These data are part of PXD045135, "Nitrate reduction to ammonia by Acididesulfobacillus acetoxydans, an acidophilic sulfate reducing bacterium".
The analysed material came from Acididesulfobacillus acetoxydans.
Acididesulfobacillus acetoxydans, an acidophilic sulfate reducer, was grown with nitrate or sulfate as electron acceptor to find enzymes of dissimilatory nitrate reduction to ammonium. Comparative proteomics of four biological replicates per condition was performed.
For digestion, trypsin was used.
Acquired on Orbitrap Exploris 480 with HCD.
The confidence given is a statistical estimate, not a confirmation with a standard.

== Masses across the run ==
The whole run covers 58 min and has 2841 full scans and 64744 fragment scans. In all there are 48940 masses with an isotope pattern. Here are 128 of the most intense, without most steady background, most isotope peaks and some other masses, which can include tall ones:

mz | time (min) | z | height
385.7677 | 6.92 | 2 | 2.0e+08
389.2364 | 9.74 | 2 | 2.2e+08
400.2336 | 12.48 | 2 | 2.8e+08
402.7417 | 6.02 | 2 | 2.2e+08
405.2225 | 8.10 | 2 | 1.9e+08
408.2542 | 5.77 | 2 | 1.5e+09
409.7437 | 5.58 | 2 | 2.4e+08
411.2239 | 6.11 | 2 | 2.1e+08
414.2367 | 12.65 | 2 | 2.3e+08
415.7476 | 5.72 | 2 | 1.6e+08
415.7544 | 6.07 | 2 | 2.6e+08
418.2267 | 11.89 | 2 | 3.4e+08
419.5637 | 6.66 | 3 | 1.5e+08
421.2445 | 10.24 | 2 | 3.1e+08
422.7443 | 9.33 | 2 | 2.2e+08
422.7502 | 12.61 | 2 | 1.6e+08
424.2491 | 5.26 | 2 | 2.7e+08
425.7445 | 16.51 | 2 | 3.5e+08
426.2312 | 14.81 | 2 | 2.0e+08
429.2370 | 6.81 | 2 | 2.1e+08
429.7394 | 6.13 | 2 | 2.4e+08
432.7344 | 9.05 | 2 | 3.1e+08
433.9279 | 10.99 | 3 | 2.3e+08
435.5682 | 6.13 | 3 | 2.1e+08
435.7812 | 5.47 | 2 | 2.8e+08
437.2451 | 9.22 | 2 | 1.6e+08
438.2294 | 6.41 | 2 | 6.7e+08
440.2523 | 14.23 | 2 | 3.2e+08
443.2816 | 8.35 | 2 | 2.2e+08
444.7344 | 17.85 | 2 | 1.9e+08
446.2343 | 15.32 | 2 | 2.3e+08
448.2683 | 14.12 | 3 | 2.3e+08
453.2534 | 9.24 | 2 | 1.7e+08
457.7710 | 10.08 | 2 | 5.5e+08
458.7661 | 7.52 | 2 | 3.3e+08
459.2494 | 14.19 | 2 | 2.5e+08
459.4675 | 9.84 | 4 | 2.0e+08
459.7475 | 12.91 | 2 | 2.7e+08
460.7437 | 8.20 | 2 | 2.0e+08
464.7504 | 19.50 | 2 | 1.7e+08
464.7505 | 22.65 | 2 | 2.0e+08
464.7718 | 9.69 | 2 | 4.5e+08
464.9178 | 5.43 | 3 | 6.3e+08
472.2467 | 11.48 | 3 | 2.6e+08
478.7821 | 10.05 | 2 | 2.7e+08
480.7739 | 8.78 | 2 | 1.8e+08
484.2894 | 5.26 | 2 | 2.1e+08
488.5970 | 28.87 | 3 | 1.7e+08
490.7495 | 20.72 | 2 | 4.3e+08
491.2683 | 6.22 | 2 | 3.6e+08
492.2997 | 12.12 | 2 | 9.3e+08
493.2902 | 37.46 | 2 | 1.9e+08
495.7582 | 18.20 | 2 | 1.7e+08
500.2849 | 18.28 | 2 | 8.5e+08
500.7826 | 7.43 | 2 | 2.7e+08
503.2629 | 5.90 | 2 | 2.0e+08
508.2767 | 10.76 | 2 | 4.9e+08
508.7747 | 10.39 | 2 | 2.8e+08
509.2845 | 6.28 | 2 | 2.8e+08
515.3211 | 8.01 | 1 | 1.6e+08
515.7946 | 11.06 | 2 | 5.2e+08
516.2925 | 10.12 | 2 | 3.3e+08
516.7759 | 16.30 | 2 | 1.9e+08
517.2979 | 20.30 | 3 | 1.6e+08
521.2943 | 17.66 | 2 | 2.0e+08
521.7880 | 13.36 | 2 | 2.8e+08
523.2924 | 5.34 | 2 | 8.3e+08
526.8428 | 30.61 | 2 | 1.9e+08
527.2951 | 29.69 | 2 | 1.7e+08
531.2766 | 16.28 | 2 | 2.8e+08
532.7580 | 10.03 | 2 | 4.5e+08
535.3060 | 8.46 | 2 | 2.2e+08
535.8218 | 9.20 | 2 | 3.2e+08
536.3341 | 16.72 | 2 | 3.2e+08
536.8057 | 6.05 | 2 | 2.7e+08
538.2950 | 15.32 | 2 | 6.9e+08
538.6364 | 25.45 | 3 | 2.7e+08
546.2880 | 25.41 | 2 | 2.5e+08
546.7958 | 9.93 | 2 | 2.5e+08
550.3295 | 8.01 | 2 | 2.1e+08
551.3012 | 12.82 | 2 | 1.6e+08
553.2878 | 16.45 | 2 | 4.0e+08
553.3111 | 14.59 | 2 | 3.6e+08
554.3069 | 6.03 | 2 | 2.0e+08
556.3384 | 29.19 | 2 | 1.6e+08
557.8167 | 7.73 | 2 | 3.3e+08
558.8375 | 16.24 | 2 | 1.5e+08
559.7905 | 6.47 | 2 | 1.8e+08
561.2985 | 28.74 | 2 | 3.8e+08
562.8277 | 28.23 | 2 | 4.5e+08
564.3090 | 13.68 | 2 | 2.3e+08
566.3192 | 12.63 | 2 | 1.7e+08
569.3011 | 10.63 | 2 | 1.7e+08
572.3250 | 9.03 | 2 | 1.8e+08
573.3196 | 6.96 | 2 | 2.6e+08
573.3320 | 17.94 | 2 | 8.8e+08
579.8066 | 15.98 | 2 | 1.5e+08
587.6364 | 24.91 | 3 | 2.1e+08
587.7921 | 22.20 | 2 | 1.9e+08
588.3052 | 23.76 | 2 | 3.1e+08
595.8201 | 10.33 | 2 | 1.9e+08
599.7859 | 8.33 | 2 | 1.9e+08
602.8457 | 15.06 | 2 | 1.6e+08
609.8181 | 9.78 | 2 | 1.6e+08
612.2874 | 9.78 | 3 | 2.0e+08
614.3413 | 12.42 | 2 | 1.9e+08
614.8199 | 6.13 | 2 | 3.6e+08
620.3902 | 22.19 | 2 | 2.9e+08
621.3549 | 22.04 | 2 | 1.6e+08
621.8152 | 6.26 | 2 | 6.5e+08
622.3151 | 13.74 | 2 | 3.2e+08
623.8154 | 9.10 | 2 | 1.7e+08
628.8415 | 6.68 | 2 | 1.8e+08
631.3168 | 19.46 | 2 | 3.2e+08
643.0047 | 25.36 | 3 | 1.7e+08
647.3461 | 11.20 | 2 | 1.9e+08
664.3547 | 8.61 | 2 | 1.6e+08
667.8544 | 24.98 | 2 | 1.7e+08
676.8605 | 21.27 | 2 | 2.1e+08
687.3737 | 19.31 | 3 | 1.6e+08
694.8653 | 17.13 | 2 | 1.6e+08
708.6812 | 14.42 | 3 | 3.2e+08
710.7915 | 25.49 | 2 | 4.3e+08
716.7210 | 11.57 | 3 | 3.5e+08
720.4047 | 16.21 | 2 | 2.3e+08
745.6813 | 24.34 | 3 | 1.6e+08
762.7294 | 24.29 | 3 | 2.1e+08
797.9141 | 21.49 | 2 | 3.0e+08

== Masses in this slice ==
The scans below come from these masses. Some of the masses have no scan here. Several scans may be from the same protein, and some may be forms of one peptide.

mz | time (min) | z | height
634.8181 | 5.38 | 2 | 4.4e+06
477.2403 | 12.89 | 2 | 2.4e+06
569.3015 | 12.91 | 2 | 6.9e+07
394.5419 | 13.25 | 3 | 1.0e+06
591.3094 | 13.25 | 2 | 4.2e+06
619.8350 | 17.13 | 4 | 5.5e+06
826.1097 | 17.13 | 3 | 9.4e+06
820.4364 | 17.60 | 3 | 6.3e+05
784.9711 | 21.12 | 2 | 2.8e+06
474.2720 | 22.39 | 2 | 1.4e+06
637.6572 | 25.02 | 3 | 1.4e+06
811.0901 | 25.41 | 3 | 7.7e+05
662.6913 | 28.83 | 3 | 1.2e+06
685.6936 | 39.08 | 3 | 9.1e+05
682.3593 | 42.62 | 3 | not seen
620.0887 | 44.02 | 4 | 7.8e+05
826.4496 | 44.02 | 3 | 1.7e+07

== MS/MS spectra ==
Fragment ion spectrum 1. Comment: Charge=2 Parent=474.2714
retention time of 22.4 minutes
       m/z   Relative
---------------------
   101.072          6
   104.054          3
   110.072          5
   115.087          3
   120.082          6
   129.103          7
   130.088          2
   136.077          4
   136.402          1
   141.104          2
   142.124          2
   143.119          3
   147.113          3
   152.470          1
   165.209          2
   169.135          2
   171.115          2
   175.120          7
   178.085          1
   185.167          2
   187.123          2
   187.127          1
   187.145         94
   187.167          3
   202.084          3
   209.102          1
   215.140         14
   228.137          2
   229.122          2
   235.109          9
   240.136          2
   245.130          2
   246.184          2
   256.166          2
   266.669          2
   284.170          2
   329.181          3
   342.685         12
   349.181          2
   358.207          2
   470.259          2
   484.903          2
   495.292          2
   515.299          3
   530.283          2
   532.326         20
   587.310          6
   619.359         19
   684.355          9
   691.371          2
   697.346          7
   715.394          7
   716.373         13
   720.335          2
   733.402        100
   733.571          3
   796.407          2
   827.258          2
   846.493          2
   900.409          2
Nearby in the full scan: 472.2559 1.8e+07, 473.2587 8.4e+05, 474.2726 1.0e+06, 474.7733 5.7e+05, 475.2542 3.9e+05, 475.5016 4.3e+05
Interpretation: TINSPFLR
Match confidence: 99%
Protein: Xylose isomerase domain-containing protein TIM barrel (DEACI_3302, A0A8S0VY54)
Fragment matches: 120.082 imm(F), 175.120 y1, 187.145 a2, 202.084 NS internal, 215.140 b2, 228.137 IN internal, 245.130 PF internal, 266.669 y4(2+), 329.181 b3, 515.299 y4-17, 532.326 y4, 619.359 y5, 715.394 y6-18, 716.373 y6-17, 733.402 y6, 846.493 y7

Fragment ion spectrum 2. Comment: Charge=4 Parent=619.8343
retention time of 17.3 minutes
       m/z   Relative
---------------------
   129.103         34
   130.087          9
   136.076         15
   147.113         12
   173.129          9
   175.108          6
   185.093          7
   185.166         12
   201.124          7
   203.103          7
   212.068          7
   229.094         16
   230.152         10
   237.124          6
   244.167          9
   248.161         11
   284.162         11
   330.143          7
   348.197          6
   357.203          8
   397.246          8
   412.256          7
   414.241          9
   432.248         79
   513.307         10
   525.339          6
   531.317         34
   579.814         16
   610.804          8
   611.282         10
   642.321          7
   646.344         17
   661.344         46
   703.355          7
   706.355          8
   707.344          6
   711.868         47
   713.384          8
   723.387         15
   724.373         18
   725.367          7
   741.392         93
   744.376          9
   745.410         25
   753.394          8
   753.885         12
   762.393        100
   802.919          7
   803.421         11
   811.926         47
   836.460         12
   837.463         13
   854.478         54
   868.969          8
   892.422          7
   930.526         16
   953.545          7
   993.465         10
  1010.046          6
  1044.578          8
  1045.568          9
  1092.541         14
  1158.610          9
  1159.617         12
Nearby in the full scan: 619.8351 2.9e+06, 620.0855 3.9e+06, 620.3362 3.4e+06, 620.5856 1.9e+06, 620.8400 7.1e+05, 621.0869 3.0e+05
Interpretation: NNTKPSVIVTTYNNGKVDVPSTK
Match confidence: 99%
Protein: Multiple sugar-binding periplasmic receptor ChvE (DEACI_0417, A0A8S0WW24)
Fragment matches: 129.103 y1-18, 130.087 y1-17, 136.076 imm(Y), 147.113 y1, 173.129 VT-28 internal, 175.108 TT-28 internal, 185.093 PS internal, 201.124 VT internal, 203.103 TT internal, 212.068 b2-17, 229.094 b2, 230.152 y2-18, 248.161 y2, 284.162 PSV internal, 330.143 b3, 397.246 PSVI internal, 412.256 KPSV internal, 414.241 y4-18, 432.248 y4, 513.307 y5-18, 531.317 y5, 579.814 y11(2+), 642.321 b6, 646.344 y6, 661.344 y12(2+), 703.355 y13-17(2+), 711.868 y13(2+), 723.387 b7-18, 724.373 b7-17, 741.392 b7, 745.410 y7, 753.394 y14-18(2+), 753.885 y14-17(2+), 762.393 y14(2+), 802.919 y15-18(2+), 803.421 y15-17(2+), 811.926 y15(2+), 836.460 b8-18, 854.478 b8, 930.526 y9, 953.545 b9, 1010.046 y19(2+), 1044.578 y10, 1158.610 y11, 1159.617 y11 iso1

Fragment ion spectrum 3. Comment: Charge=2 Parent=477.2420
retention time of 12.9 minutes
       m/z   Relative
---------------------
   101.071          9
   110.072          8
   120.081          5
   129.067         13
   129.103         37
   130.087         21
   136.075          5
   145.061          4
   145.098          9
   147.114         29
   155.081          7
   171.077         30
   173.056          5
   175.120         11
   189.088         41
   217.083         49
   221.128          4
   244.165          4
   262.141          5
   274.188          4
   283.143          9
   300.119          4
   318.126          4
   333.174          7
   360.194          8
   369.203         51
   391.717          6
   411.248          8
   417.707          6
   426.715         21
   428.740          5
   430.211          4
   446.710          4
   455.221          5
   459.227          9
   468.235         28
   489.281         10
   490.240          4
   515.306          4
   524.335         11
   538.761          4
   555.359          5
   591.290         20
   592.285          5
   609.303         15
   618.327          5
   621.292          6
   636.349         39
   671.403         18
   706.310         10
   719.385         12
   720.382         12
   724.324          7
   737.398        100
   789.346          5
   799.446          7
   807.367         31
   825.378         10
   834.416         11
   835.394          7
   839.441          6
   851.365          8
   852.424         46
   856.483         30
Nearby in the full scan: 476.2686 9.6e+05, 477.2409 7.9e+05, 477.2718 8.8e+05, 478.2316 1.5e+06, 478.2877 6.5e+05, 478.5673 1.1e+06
Interpretation: TDTFRADK
Match confidence: 99%
Protein: Multiple sugar-binding periplasmic receptor ChvE (DEACI_0417, A0A8S0WW24)
Fragment matches: 120.081 imm(F), 129.103 y1-18, 130.087 y1-17, 147.114 y1, 189.088 a2, 217.083 b2, 262.141 y2, 300.119 b3-18, 360.194 y6-18(2+), 369.203 y6(2+), 417.707 y7-18(2+), 426.715 y7(2+), 468.235 parent-18(2+), 489.281 y4, 490.240 FRAD internal, 636.349 y5, 719.385 y6-18, 737.398 y6, 807.367 b7, 834.416 y7-18, 835.394 y7-17, 852.424 y7

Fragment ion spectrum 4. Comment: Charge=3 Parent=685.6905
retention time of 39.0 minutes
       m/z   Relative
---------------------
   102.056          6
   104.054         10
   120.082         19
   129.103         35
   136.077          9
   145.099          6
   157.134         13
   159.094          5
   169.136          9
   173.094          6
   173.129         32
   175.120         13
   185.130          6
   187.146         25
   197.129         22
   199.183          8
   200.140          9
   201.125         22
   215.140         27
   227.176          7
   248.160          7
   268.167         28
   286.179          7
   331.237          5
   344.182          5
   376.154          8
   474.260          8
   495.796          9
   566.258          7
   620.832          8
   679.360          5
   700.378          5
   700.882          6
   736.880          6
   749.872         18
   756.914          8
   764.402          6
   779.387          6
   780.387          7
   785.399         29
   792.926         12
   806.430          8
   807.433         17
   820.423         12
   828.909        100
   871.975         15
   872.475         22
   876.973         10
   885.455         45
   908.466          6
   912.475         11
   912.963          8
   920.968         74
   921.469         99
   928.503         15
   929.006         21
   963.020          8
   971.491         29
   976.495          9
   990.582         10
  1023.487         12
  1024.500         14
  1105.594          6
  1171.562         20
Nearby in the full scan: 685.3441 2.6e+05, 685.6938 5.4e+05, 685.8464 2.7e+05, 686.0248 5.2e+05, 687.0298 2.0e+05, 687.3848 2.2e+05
Interpretation: LTALSAEEQEALSSFFRR
Match confidence: 90%
Protein: Spo11/DNA topoisomerase VI subunit A (DEACI_0472, A0A8S0WY96)
Fragment matches: 102.056 imm(E), 120.082 imm(F), 145.099 TA-28 internal, 157.134 AL-28 internal, 173.094 TA internal, 173.129 LS-28 internal, 175.120 y1, 185.130 AL internal, 187.146 a2, 197.129 b2-18, 201.125 LS internal, 215.140 b2, 268.167 b3-18, 286.179 b3, 620.832 y10(2+), 749.872 y12(2+), 785.399 y13(2+), 828.909 y14(2+), 885.455 y15(2+), 920.968 y16(2+), 921.469 y16(2+) iso1, 971.491 y17(2+)

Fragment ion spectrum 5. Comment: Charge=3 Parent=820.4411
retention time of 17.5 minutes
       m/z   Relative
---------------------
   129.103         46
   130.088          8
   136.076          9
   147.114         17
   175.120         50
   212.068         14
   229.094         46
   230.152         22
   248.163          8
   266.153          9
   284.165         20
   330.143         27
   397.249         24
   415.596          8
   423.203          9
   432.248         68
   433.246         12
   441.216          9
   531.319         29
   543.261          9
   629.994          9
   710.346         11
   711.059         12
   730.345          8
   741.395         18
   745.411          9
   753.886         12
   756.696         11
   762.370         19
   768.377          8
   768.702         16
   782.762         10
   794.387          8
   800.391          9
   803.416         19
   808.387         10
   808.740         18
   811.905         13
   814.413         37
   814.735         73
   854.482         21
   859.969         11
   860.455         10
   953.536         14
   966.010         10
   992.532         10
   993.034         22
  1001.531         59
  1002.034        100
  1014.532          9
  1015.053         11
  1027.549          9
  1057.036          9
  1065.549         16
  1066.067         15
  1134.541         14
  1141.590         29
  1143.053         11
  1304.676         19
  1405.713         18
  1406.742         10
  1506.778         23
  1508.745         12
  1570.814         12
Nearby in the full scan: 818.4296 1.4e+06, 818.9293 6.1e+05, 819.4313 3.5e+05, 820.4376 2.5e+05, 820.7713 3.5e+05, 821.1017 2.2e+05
Against scan 2, this peptide measures about 17.01 Da lighter. Recurring here: scan 2's b7, b8, b9, y1, y2, y4, y5 and y7. Shifted by that mass, divided by the ion's charge: scan 2's y10 to 1027.549, y11 to 1141.590, y14(2+) to 753.886, y15(2+) to 803.416, y19(2+) to 1001.531.
Interpretation: NNTKPSVIVTTYNN[Ammonia-loss]GKVDVPSTK
Match confidence: 50%
Other candidates: NNTKPSVIVTTYN[Ammonia-loss]NGKVDVPSTK, probability 25%
Too few site-determining ions to place the modification firmly.
Protein: Multiple sugar-binding periplasmic receptor ChvE (DEACI_0417, A0A8S0WW24), if the peptide is right
Fragment matches (first sequence): 129.103 y1-18, 130.088 y1-17, 136.076 imm(Y), 147.114 y1, 212.068 b2-17, 229.094 b2, 230.152 y2-18, 248.163 y2, 266.153 PSV-18 internal, 284.165 PSV internal, 330.143 b3, 397.249 PSVI internal, 432.248 y4, 441.216 b4-17, 531.319 y5, 741.395 b7, 745.411 y7, 753.886 y14(2+), 803.416 y15(2+), 854.482 b8, 859.969 y16(2+), 953.536 b9, 992.532 y19-18(2+), 993.034 y19-17(2+), 1001.531 y19(2+), 1002.034 y19(2+) iso1, 1014.532 b19(2+), 1027.549 y10, 1141.590 y11, 1304.676 y12, 1405.713 y13, 1506.778 y14

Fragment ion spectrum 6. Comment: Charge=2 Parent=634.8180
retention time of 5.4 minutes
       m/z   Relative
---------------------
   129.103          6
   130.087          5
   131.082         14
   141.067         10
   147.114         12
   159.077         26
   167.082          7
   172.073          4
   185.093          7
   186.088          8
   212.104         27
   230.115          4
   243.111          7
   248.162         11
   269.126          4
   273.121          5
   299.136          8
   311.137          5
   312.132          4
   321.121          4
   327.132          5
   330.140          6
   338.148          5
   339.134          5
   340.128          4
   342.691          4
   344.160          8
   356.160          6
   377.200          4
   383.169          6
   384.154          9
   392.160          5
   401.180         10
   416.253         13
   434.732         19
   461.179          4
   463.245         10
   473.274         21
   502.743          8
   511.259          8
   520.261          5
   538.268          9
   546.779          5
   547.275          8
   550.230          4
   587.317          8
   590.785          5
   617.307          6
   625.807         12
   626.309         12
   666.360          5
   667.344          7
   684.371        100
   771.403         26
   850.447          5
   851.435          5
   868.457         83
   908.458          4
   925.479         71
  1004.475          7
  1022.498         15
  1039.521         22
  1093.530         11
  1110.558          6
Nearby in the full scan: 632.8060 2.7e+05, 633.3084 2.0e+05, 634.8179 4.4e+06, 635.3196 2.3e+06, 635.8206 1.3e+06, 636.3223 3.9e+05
Interpretation: ASANGPSPNGPATK
Match confidence: 99%
Protein: Multiple sugar-binding periplasmic receptor ChvE (DEACI_0417, A0A8S0WW24)
Fragment matches: 129.103 y1-18, 130.087 y1-17, 131.082 a2, 141.067 b2-18, 147.114 y1, 159.077 b2, 167.082 PS-18 internal, 172.073 NG internal, 185.093 PS internal, 186.088 AN internal, 212.104 b3-18, 230.115 b3, 243.111 ANG internal, 248.162 y2, 269.126 NGP internal, 273.121 SAN internal, 299.136 SPN internal, 327.132 b4-17, 330.140 SANG internal, 342.691 y7(2+), 344.160 b4, 356.160 NGPS internal, 377.200 y8-18(2+), 383.169 b5-18, 384.154 b5-17, 401.180 b5, 416.253 y4, 434.732 y9(2+), 463.245 y10(2+), 473.274 y5, 511.259 y11-18(2+), 520.261 y11(2+), 538.268 PNGPAT internal, 546.779 y12-18(2+), 547.275 y12-17(2+), 587.317 y6, 590.785 y13-17(2+), 625.807 parent-18(2+), 626.309 parent-17(2+), 666.360 y7-18, 667.344 y7-17, 684.371 y7, 771.403 y8, 850.447 y9-18, 851.435 y9-17, 868.457 y9, 908.458 y10-17, 925.479 y10, 1022.498 y11-17, 1039.521 y11, 1093.530 y12-17, 1110.558 y12

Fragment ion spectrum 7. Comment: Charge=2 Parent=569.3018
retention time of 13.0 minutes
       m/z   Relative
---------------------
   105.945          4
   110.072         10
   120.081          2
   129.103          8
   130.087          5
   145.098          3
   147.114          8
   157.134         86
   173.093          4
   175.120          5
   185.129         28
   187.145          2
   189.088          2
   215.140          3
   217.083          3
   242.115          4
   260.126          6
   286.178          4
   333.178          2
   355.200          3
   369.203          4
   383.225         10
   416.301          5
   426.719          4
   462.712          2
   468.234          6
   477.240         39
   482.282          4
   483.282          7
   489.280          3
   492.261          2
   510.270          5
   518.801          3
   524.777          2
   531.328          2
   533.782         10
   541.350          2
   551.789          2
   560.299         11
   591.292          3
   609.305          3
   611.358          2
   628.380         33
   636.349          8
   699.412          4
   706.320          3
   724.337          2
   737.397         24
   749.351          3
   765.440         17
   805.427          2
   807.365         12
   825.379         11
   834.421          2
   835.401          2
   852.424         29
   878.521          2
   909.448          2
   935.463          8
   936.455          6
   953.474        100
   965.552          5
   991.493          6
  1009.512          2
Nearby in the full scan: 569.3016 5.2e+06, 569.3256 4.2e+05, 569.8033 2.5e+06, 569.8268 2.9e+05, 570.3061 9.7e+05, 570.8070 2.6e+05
Compared with scan 3, the neutral mass is about 184.12 Da heavier. The two peak together, so the shorter may have broken off the longer in the ion source. Shared peaks include that scan's y1, y4, y5, y6, y6(2+), y7 and y7(2+). Moved by the same mass: scan 3's b7 to 991.493 (b9 here).
Interpretation: AITDTFRADK
Match confidence: 99%
Protein: Multiple sugar-binding periplasmic receptor ChvE (DEACI_0417, A0A8S0WW24)
Fragment matches: 120.081 imm(F), 129.103 y1-18, 130.087 y1-17, 147.114 y1, 157.134 a2, 185.129 b2, 187.145 IT-28 internal, 189.088 TD-28 internal, 215.140 IT internal, 217.083 TD internal, 286.178 b3, 333.178 y3, 369.203 y6(2+), 426.719 y7(2+), 468.234 y8-18(2+), 477.240 y8(2+), 489.280 y4, 524.777 y9-18(2+), 533.782 y9(2+), 560.299 parent-18(2+), 636.349 y5, 737.397 y6, 805.427 b7, 834.421 y7-18, 835.401 y7-17, 852.424 y7, 935.463 y8-18, 936.455 y8-17, 953.474 y8, 991.493 b9

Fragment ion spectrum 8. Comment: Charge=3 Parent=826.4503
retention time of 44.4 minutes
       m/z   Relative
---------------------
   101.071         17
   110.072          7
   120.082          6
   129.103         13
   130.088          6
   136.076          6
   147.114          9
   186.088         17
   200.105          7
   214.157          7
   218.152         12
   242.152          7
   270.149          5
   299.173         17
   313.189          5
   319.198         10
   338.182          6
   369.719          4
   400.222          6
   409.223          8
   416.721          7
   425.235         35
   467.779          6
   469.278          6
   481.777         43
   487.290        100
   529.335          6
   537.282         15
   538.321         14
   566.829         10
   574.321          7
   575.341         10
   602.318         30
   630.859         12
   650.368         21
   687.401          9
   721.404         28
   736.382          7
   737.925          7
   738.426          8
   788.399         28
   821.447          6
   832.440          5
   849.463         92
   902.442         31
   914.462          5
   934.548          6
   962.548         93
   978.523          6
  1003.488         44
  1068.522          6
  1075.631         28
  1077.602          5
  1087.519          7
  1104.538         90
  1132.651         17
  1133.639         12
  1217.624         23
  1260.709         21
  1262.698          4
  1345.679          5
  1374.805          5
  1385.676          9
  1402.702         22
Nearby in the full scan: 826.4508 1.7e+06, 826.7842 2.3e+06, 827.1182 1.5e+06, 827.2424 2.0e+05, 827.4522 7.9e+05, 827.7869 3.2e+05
Interpretation: LSHAQLAQIIGQITTNWDPATAK
Match confidence: 99%
Protein: Multiple sugar-binding periplasmic receptor ChvE (DEACI_0417, A0A8S0WW24)
Fragment matches: 101.071 imm(Q), 110.072 imm(H), 129.103 y1-18, 130.088 y1-17, 147.114 y1, 186.088 GQ internal, 200.105 AQ internal, 214.157 QL-28 internal, 218.152 y2, 242.152 QL internal, 270.149 PAT internal, 299.173 IGQ internal, 313.189 AQL internal, 319.198 y3, 338.182 b3, 400.222 GQIT internal, 409.223 b4, 416.721 b8-17(2+), 425.235 b8(2+), 469.278 y5-18, 481.777 b9(2+), 487.290 y5, 537.282 b5, 538.321 b10(2+), 566.829 b11(2+), 602.318 y6, 630.859 b12(2+), 650.368 b6, 687.401 b13(2+), 721.404 b7, 737.925 b14(2+), 738.426 b14(2+) iso1, 788.399 y7, 832.440 b8-17, 849.463 b8, 902.442 y8, 934.548 a9, 962.548 b9, 1003.488 y9, 1075.631 b10, 1087.519 y10-17, 1104.538 y10, 1132.651 b11, 1217.624 y11, 1260.709 b12, 1345.679 y12, 1385.676 y13-17, 1402.702 y13

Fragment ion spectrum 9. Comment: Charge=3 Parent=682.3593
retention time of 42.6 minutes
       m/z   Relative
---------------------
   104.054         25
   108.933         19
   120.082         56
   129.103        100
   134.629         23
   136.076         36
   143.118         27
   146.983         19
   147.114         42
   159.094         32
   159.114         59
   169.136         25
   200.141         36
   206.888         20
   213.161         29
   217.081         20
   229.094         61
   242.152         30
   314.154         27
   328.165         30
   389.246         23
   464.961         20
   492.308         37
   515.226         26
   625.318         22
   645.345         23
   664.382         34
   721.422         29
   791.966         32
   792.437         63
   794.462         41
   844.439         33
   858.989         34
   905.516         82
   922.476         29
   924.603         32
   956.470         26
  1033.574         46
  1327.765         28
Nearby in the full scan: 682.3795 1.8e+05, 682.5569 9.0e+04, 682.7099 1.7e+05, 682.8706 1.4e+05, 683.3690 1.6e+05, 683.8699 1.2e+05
Interpretation: unknown

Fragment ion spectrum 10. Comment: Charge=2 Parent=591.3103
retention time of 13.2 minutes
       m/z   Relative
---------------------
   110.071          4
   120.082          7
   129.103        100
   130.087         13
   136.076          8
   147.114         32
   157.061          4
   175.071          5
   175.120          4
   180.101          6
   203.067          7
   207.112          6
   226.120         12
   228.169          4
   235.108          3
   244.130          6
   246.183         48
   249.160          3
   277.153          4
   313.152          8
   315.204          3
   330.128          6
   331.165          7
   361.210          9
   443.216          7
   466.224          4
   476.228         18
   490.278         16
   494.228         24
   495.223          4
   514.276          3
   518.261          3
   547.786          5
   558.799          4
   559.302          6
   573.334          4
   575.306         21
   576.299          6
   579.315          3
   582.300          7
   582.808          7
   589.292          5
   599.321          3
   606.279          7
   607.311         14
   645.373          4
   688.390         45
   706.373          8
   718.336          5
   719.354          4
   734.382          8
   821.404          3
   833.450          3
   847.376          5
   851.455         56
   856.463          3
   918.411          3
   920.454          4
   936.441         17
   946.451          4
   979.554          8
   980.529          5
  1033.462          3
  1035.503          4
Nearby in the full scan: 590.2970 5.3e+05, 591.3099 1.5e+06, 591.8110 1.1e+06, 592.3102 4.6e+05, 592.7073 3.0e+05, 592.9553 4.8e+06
Interpretation: SDKYLVDDVK
Match confidence: 99%
Protein: Multiple sugar-binding periplasmic receptor ChvE (DEACI_0417, A0A8S0WW24)
Fragment matches: 129.103 y1-18, 130.087 y1-17, 136.076 imm(Y), 147.114 y1, 175.071 a2, 203.067 b2, 228.169 y2-18, 244.130 DK internal, 246.183 y2, 249.160 YL-28 internal, 277.153 YL internal, 313.152 b3-18, 331.165 b3, 361.210 y3, 443.216 LVDD internal, 490.278 y8(2+), 494.228 b4, 518.261 b9(2+), 547.786 y9(2+), 575.306 y5, 579.315 a5, 582.300 parent-18(2+), 607.311 b5, 688.390 y6, 706.373 b6, 821.404 b7, 833.450 y7-18, 851.455 y7, 936.441 b8, 979.554 y8, 1035.503 b9

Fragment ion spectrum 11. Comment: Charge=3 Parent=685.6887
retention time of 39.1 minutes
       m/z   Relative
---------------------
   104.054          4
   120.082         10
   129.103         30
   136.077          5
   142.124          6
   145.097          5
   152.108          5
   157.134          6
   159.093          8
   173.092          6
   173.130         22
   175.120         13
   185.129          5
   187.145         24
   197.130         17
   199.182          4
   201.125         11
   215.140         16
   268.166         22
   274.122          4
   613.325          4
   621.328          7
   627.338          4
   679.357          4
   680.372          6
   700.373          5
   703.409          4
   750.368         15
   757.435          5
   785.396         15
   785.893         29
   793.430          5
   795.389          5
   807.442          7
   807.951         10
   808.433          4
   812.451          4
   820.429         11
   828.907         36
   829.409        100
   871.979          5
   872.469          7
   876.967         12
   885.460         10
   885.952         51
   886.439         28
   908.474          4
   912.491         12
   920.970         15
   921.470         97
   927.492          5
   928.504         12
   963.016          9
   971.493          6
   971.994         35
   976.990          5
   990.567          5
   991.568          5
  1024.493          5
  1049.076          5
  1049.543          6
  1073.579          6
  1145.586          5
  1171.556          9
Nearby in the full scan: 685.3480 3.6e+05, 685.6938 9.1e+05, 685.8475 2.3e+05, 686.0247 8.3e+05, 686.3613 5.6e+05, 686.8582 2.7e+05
Same precursor as scan 4 and at about the same time. Recurring here: that scan's b2, y1, y13(2+), y14(2+), y16(2+) and y17(2+).
Interpretation: LTALSAEEQEALSSFFRR
Match confidence: 90%
Protein: Spo11/DNA topoisomerase VI subunit A (DEACI_0472, A0A8S0WY96)
Fragment matches: 120.082 imm(F), 175.120 y1, 187.145 a2, 197.130 b2-18, 215.140 b2, 268.166 b3-18, 785.396 y13(2+), 785.893 y13(2+) iso1, 828.907 y14(2+), 920.970 y16(2+), 971.493 y17(2+)

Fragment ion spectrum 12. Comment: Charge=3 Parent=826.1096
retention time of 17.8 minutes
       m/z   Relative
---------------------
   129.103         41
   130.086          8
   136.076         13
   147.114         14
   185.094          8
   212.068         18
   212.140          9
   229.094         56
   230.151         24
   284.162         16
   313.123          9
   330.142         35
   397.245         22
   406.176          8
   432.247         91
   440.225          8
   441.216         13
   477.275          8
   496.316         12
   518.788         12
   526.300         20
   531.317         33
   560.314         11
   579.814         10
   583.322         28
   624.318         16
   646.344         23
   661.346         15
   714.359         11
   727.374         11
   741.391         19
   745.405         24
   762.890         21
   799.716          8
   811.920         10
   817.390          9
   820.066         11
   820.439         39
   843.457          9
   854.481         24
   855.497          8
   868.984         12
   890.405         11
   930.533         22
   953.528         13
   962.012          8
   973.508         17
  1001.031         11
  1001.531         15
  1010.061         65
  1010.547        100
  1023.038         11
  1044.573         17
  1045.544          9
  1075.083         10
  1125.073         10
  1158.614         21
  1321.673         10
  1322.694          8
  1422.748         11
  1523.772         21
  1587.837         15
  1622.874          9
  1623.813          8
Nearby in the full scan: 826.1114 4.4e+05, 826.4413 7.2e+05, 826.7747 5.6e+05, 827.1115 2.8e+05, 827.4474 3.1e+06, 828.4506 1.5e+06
The same neutral mass as scan 2, at another charge. Shared peaks include scan 2's y7, y9, y10, y11, y11(2+), y12(2+), y15(2+) and y19(2+).
Interpretation: NNTKPSVIVTTYNNGKVDVPSTK
Match confidence: 99%
Protein: Multiple sugar-binding periplasmic receptor ChvE (DEACI_0417, A0A8S0WW24)
Fragment matches: 129.103 y1-18, 130.086 y1-17, 136.076 imm(Y), 147.114 y1, 185.094 PS internal, 212.068 b2-17, 229.094 b2, 230.151 y2-18, 284.162 PSV internal, 330.142 b3, 397.245 PSVI internal, 432.247 y4, 440.225 b4-18, 441.216 b4-17, 477.275 b9(2+), 496.316 PSVIV internal, 518.788 b10-18(2+), 531.317 y5, 579.814 y11(2+), 624.318 b6-18, 646.344 y6, 661.346 y12(2+), 741.391 b7, 745.405 y7, 811.920 y15(2+), 820.439 parent-17(3+), 854.481 b8, 855.497 y8-18, 930.533 y9, 953.528 b9, 973.508 b18(2+), 1001.031 y19-18(2+), 1001.531 y19-17(2+), 1010.061 y19(2+), 1023.038 b19(2+), 1044.573 y10, 1158.614 y11, 1321.673 y12, 1422.748 y13, 1523.772 y14

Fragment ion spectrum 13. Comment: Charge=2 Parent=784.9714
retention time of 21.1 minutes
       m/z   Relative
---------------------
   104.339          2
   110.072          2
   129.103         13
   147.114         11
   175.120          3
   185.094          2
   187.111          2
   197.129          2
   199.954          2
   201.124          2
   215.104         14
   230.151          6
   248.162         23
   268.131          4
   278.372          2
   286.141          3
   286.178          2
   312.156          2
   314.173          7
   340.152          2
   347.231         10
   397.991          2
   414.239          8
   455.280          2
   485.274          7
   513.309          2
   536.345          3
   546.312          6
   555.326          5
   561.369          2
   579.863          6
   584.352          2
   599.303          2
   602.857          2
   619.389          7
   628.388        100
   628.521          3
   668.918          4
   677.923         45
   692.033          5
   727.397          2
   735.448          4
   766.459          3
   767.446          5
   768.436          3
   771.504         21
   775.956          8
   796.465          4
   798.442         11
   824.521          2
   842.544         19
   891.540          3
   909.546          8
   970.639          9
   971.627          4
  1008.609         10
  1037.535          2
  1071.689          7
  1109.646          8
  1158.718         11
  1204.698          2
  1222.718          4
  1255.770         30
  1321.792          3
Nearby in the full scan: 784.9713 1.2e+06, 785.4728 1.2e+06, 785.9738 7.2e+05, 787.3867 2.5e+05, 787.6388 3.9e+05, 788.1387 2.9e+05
Interpretation: VDVPSTKAPLTIVTK
Match confidence: 99%
Protein: Multiple sugar-binding periplasmic receptor ChvE (DEACI_0417, A0A8S0WW24)
Fragment matches: 129.103 y1-18, 147.114 y1, 185.094 PS internal, 187.111 a2, 197.129 VP internal, 201.124 VT internal, 215.104 b2, 230.151 y2-18, 248.162 y2, 268.131 PST-18 internal, 286.141 PST internal, 286.178 a3, 312.156 DVP internal, 314.173 b3, 347.231 y3, 414.239 PSTK internal, 485.274 PSTKA internal, 536.345 y10(2+), 546.312 b11-18(2+), 561.369 y5, 579.863 y11(2+), 599.303 b6, 602.857 b12-18(2+), 619.389 y12-18(2+), 628.388 y12(2+), 668.918 y13-18(2+), 677.923 y13(2+), 727.397 b7, 771.504 y7, 775.956 parent-18(2+), 798.442 b8, 824.521 y8-18, 842.544 y8, 970.639 y9, 1071.689 y10, 1158.718 y11, 1204.698 b12-18, 1222.718 b12, 1255.770 y12, 1321.792 b13

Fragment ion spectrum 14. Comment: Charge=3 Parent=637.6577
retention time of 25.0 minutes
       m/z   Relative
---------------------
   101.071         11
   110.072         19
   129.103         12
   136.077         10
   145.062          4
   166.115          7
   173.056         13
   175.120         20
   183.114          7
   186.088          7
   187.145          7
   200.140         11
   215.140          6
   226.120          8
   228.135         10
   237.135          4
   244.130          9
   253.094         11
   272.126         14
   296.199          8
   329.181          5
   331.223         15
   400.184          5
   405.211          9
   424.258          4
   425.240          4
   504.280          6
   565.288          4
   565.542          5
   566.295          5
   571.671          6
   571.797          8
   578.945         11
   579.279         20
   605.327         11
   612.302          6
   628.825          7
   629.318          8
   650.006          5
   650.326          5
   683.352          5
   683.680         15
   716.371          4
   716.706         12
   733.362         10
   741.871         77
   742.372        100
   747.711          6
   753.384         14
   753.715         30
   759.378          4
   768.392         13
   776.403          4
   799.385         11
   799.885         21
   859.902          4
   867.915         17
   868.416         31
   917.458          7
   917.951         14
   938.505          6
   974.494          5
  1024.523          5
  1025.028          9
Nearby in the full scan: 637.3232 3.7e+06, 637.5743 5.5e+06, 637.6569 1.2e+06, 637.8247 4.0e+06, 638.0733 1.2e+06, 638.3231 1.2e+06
Interpretation: ANAESVINSSGLYTVSNGK
Match confidence: 90%
Protein: Multiple sugar-binding periplasmic receptor ChvE (DEACI_0417, A0A8S0WW24)
Fragment matches: 129.103 y1-18, 136.077 imm(Y), 186.088 b2, 244.130 y5-17(2+), 405.211 y4, 504.280 y5, 605.327 y6, 768.392 y7, 868.416 b9-18, 938.505 y9

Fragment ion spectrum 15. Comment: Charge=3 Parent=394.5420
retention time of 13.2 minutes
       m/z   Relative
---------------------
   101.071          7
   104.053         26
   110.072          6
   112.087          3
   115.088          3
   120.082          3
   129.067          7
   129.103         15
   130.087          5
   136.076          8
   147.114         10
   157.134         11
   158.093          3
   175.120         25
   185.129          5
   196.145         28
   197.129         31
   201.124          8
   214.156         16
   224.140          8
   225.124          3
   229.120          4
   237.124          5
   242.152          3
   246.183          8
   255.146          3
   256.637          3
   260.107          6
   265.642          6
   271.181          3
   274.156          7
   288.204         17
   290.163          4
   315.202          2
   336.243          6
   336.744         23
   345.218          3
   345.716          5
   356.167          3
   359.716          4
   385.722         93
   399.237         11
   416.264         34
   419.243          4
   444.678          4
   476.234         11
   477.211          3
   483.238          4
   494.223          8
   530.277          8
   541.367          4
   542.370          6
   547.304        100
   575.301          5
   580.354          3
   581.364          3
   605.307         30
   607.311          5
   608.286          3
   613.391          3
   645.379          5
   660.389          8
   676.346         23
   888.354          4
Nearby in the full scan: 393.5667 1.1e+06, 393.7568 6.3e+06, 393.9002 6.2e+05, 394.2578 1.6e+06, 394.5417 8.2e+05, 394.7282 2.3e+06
The same neutral mass as scan 10, in a different charge state and at about the same time. The peaks in common include scan 10's b4, b5, y1, y2 and y5.
Interpretation: SDKYLVDDVK
Match confidence: 90%
Protein: Multiple sugar-binding periplasmic receptor ChvE (DEACI_0417, A0A8S0WW24)
Fragment matches: 129.103 y1-18, 130.087 y1-17, 136.076 imm(Y), 147.114 y1, 246.183 y2, 476.234 y4, 494.223 b4, 575.301 y5, 607.311 b5
Apparently also in the isolation window: LAGEFPR, charge 2, m/z 395.22; its peaks: 175.120 y1, 185.129 b2, 242.152 b3, 419.243 y3, 605.307 y5, 676.346 y6

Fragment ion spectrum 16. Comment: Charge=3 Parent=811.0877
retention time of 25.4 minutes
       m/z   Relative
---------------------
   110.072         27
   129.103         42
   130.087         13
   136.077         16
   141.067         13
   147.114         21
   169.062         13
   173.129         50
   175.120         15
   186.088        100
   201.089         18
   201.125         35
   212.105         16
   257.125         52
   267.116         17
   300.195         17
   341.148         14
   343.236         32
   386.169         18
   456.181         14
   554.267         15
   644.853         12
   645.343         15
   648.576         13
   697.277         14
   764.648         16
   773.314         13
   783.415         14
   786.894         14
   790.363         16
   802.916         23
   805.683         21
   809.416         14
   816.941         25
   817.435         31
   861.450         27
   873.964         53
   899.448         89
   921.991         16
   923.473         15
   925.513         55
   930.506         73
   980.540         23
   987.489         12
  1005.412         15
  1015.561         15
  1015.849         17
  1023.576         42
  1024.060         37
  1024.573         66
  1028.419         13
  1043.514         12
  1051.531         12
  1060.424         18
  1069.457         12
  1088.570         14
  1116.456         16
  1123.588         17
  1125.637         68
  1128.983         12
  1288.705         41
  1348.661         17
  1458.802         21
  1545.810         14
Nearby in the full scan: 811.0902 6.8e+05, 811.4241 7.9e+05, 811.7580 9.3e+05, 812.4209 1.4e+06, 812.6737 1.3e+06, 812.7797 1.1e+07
Interpretation: ANAESVINSSGLYTVSN[Ammonia-loss]GKVNPVK
Match confidence: 35%
Other candidates: ANAESVINSSGLYTVSNGKVN[Ammonia-loss]PVK, probability 35%
Too few site-determining ions to place the modification firmly.
Protein: Multiple sugar-binding periplasmic receptor ChvE (DEACI_0417, A0A8S0WW24), if the peptide is right
Fragment matches (first sequence): 129.103 y1-18, 130.087 y1-17, 136.077 imm(Y), 147.114 y1, 169.062 b2-17, 173.129 TV-28 internal, 186.088 b2, 201.089 AE internal, 201.125 TV internal, 212.105 NP internal, 257.125 b3, 300.195 SVI internal, 341.148 VSN[Ammonia-loss]G internal, 343.236 y3, 386.169 b4, 456.181 b5-17, 554.267 b6-18, 644.853 y12(2+), 816.941 y16(2+), 873.964 y17(2+), 921.991 y18-17(2+), 925.513 y9, 930.506 y18(2+), 1024.573 y10, 1123.588 y22(2+), 1125.637 y11, 1288.705 y12, 1458.802 y14, 1545.810 y15

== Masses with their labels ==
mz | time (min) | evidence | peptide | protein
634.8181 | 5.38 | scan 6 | ASANGPSPNGPATK | Multiple sugar-binding periplasmic receptor ChvE (A0A8S0WW24)
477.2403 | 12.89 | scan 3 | TDTFRADK | Multiple sugar-binding periplasmic receptor ChvE (A0A8S0WW24)
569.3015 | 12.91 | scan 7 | AITDTFRADK | Multiple sugar-binding periplasmic receptor ChvE (A0A8S0WW24)
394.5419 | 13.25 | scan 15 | SDKYLVDDVK | Multiple sugar-binding periplasmic receptor ChvE (A0A8S0WW24)
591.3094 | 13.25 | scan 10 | SDKYLVDDVK | Multiple sugar-binding periplasmic receptor ChvE (A0A8S0WW24)
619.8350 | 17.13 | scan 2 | NNTKPSVIVTTYNNGKVDVPSTK | Multiple sugar-binding periplasmic receptor ChvE (A0A8S0WW24)
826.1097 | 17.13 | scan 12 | NNTKPSVIVTTYNNGKVDVPSTK | Multiple sugar-binding periplasmic receptor ChvE (A0A8S0WW24)
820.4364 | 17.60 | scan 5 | NNTKPSVIVTTYNN[Ammonia-loss]GKVDVPSTK (uncertain) | Multiple sugar-binding periplasmic receptor ChvE (A0A8S0WW24), if the peptide is right
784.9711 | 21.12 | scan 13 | VDVPSTKAPLTIVTK | Multiple sugar-binding periplasmic receptor ChvE (A0A8S0WW24)
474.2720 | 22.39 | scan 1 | TINSPFLR | Xylose isomerase domain-containing protein TIM barrel (A0A8S0VY54)
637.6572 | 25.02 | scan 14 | ANAESVINSSGLYTVSNGK | Multiple sugar-binding periplasmic receptor ChvE (A0A8S0WW24)
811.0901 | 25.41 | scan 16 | ANAESVINSSGLYTVSN[Ammonia-loss]GKVNPVK (only a guess) | Multiple sugar-binding periplasmic receptor ChvE (A0A8S0WW24), if the peptide is right
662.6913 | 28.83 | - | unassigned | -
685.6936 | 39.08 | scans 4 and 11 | LTALSAEEQEALSSFFRR | Spo11/DNA topoisomerase VI subunit A (A0A8S0WY96)
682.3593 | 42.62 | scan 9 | unassigned | -
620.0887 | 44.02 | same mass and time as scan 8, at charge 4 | LSHAQLAQIIGQITTNWDPATAK | Multiple sugar-binding periplasmic receptor ChvE (A0A8S0WW24)
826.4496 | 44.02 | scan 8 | LSHAQLAQIIGQITTNWDPATAK | Multiple sugar-binding periplasmic receptor ChvE (A0A8S0WW24)

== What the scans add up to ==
- Scans 2, 3, 6, 7, 8, 10, 12, 13, 14 and 15: 8 peptides of Multiple sugar-binding periplasmic receptor ChvE (DEACI_0417, A0A8S0WW24). These scans cover residues 28-41, 217-239, 269-278, 310-319 and 327-376 of its 381 residues. Scans 5 and 16 may belong here too.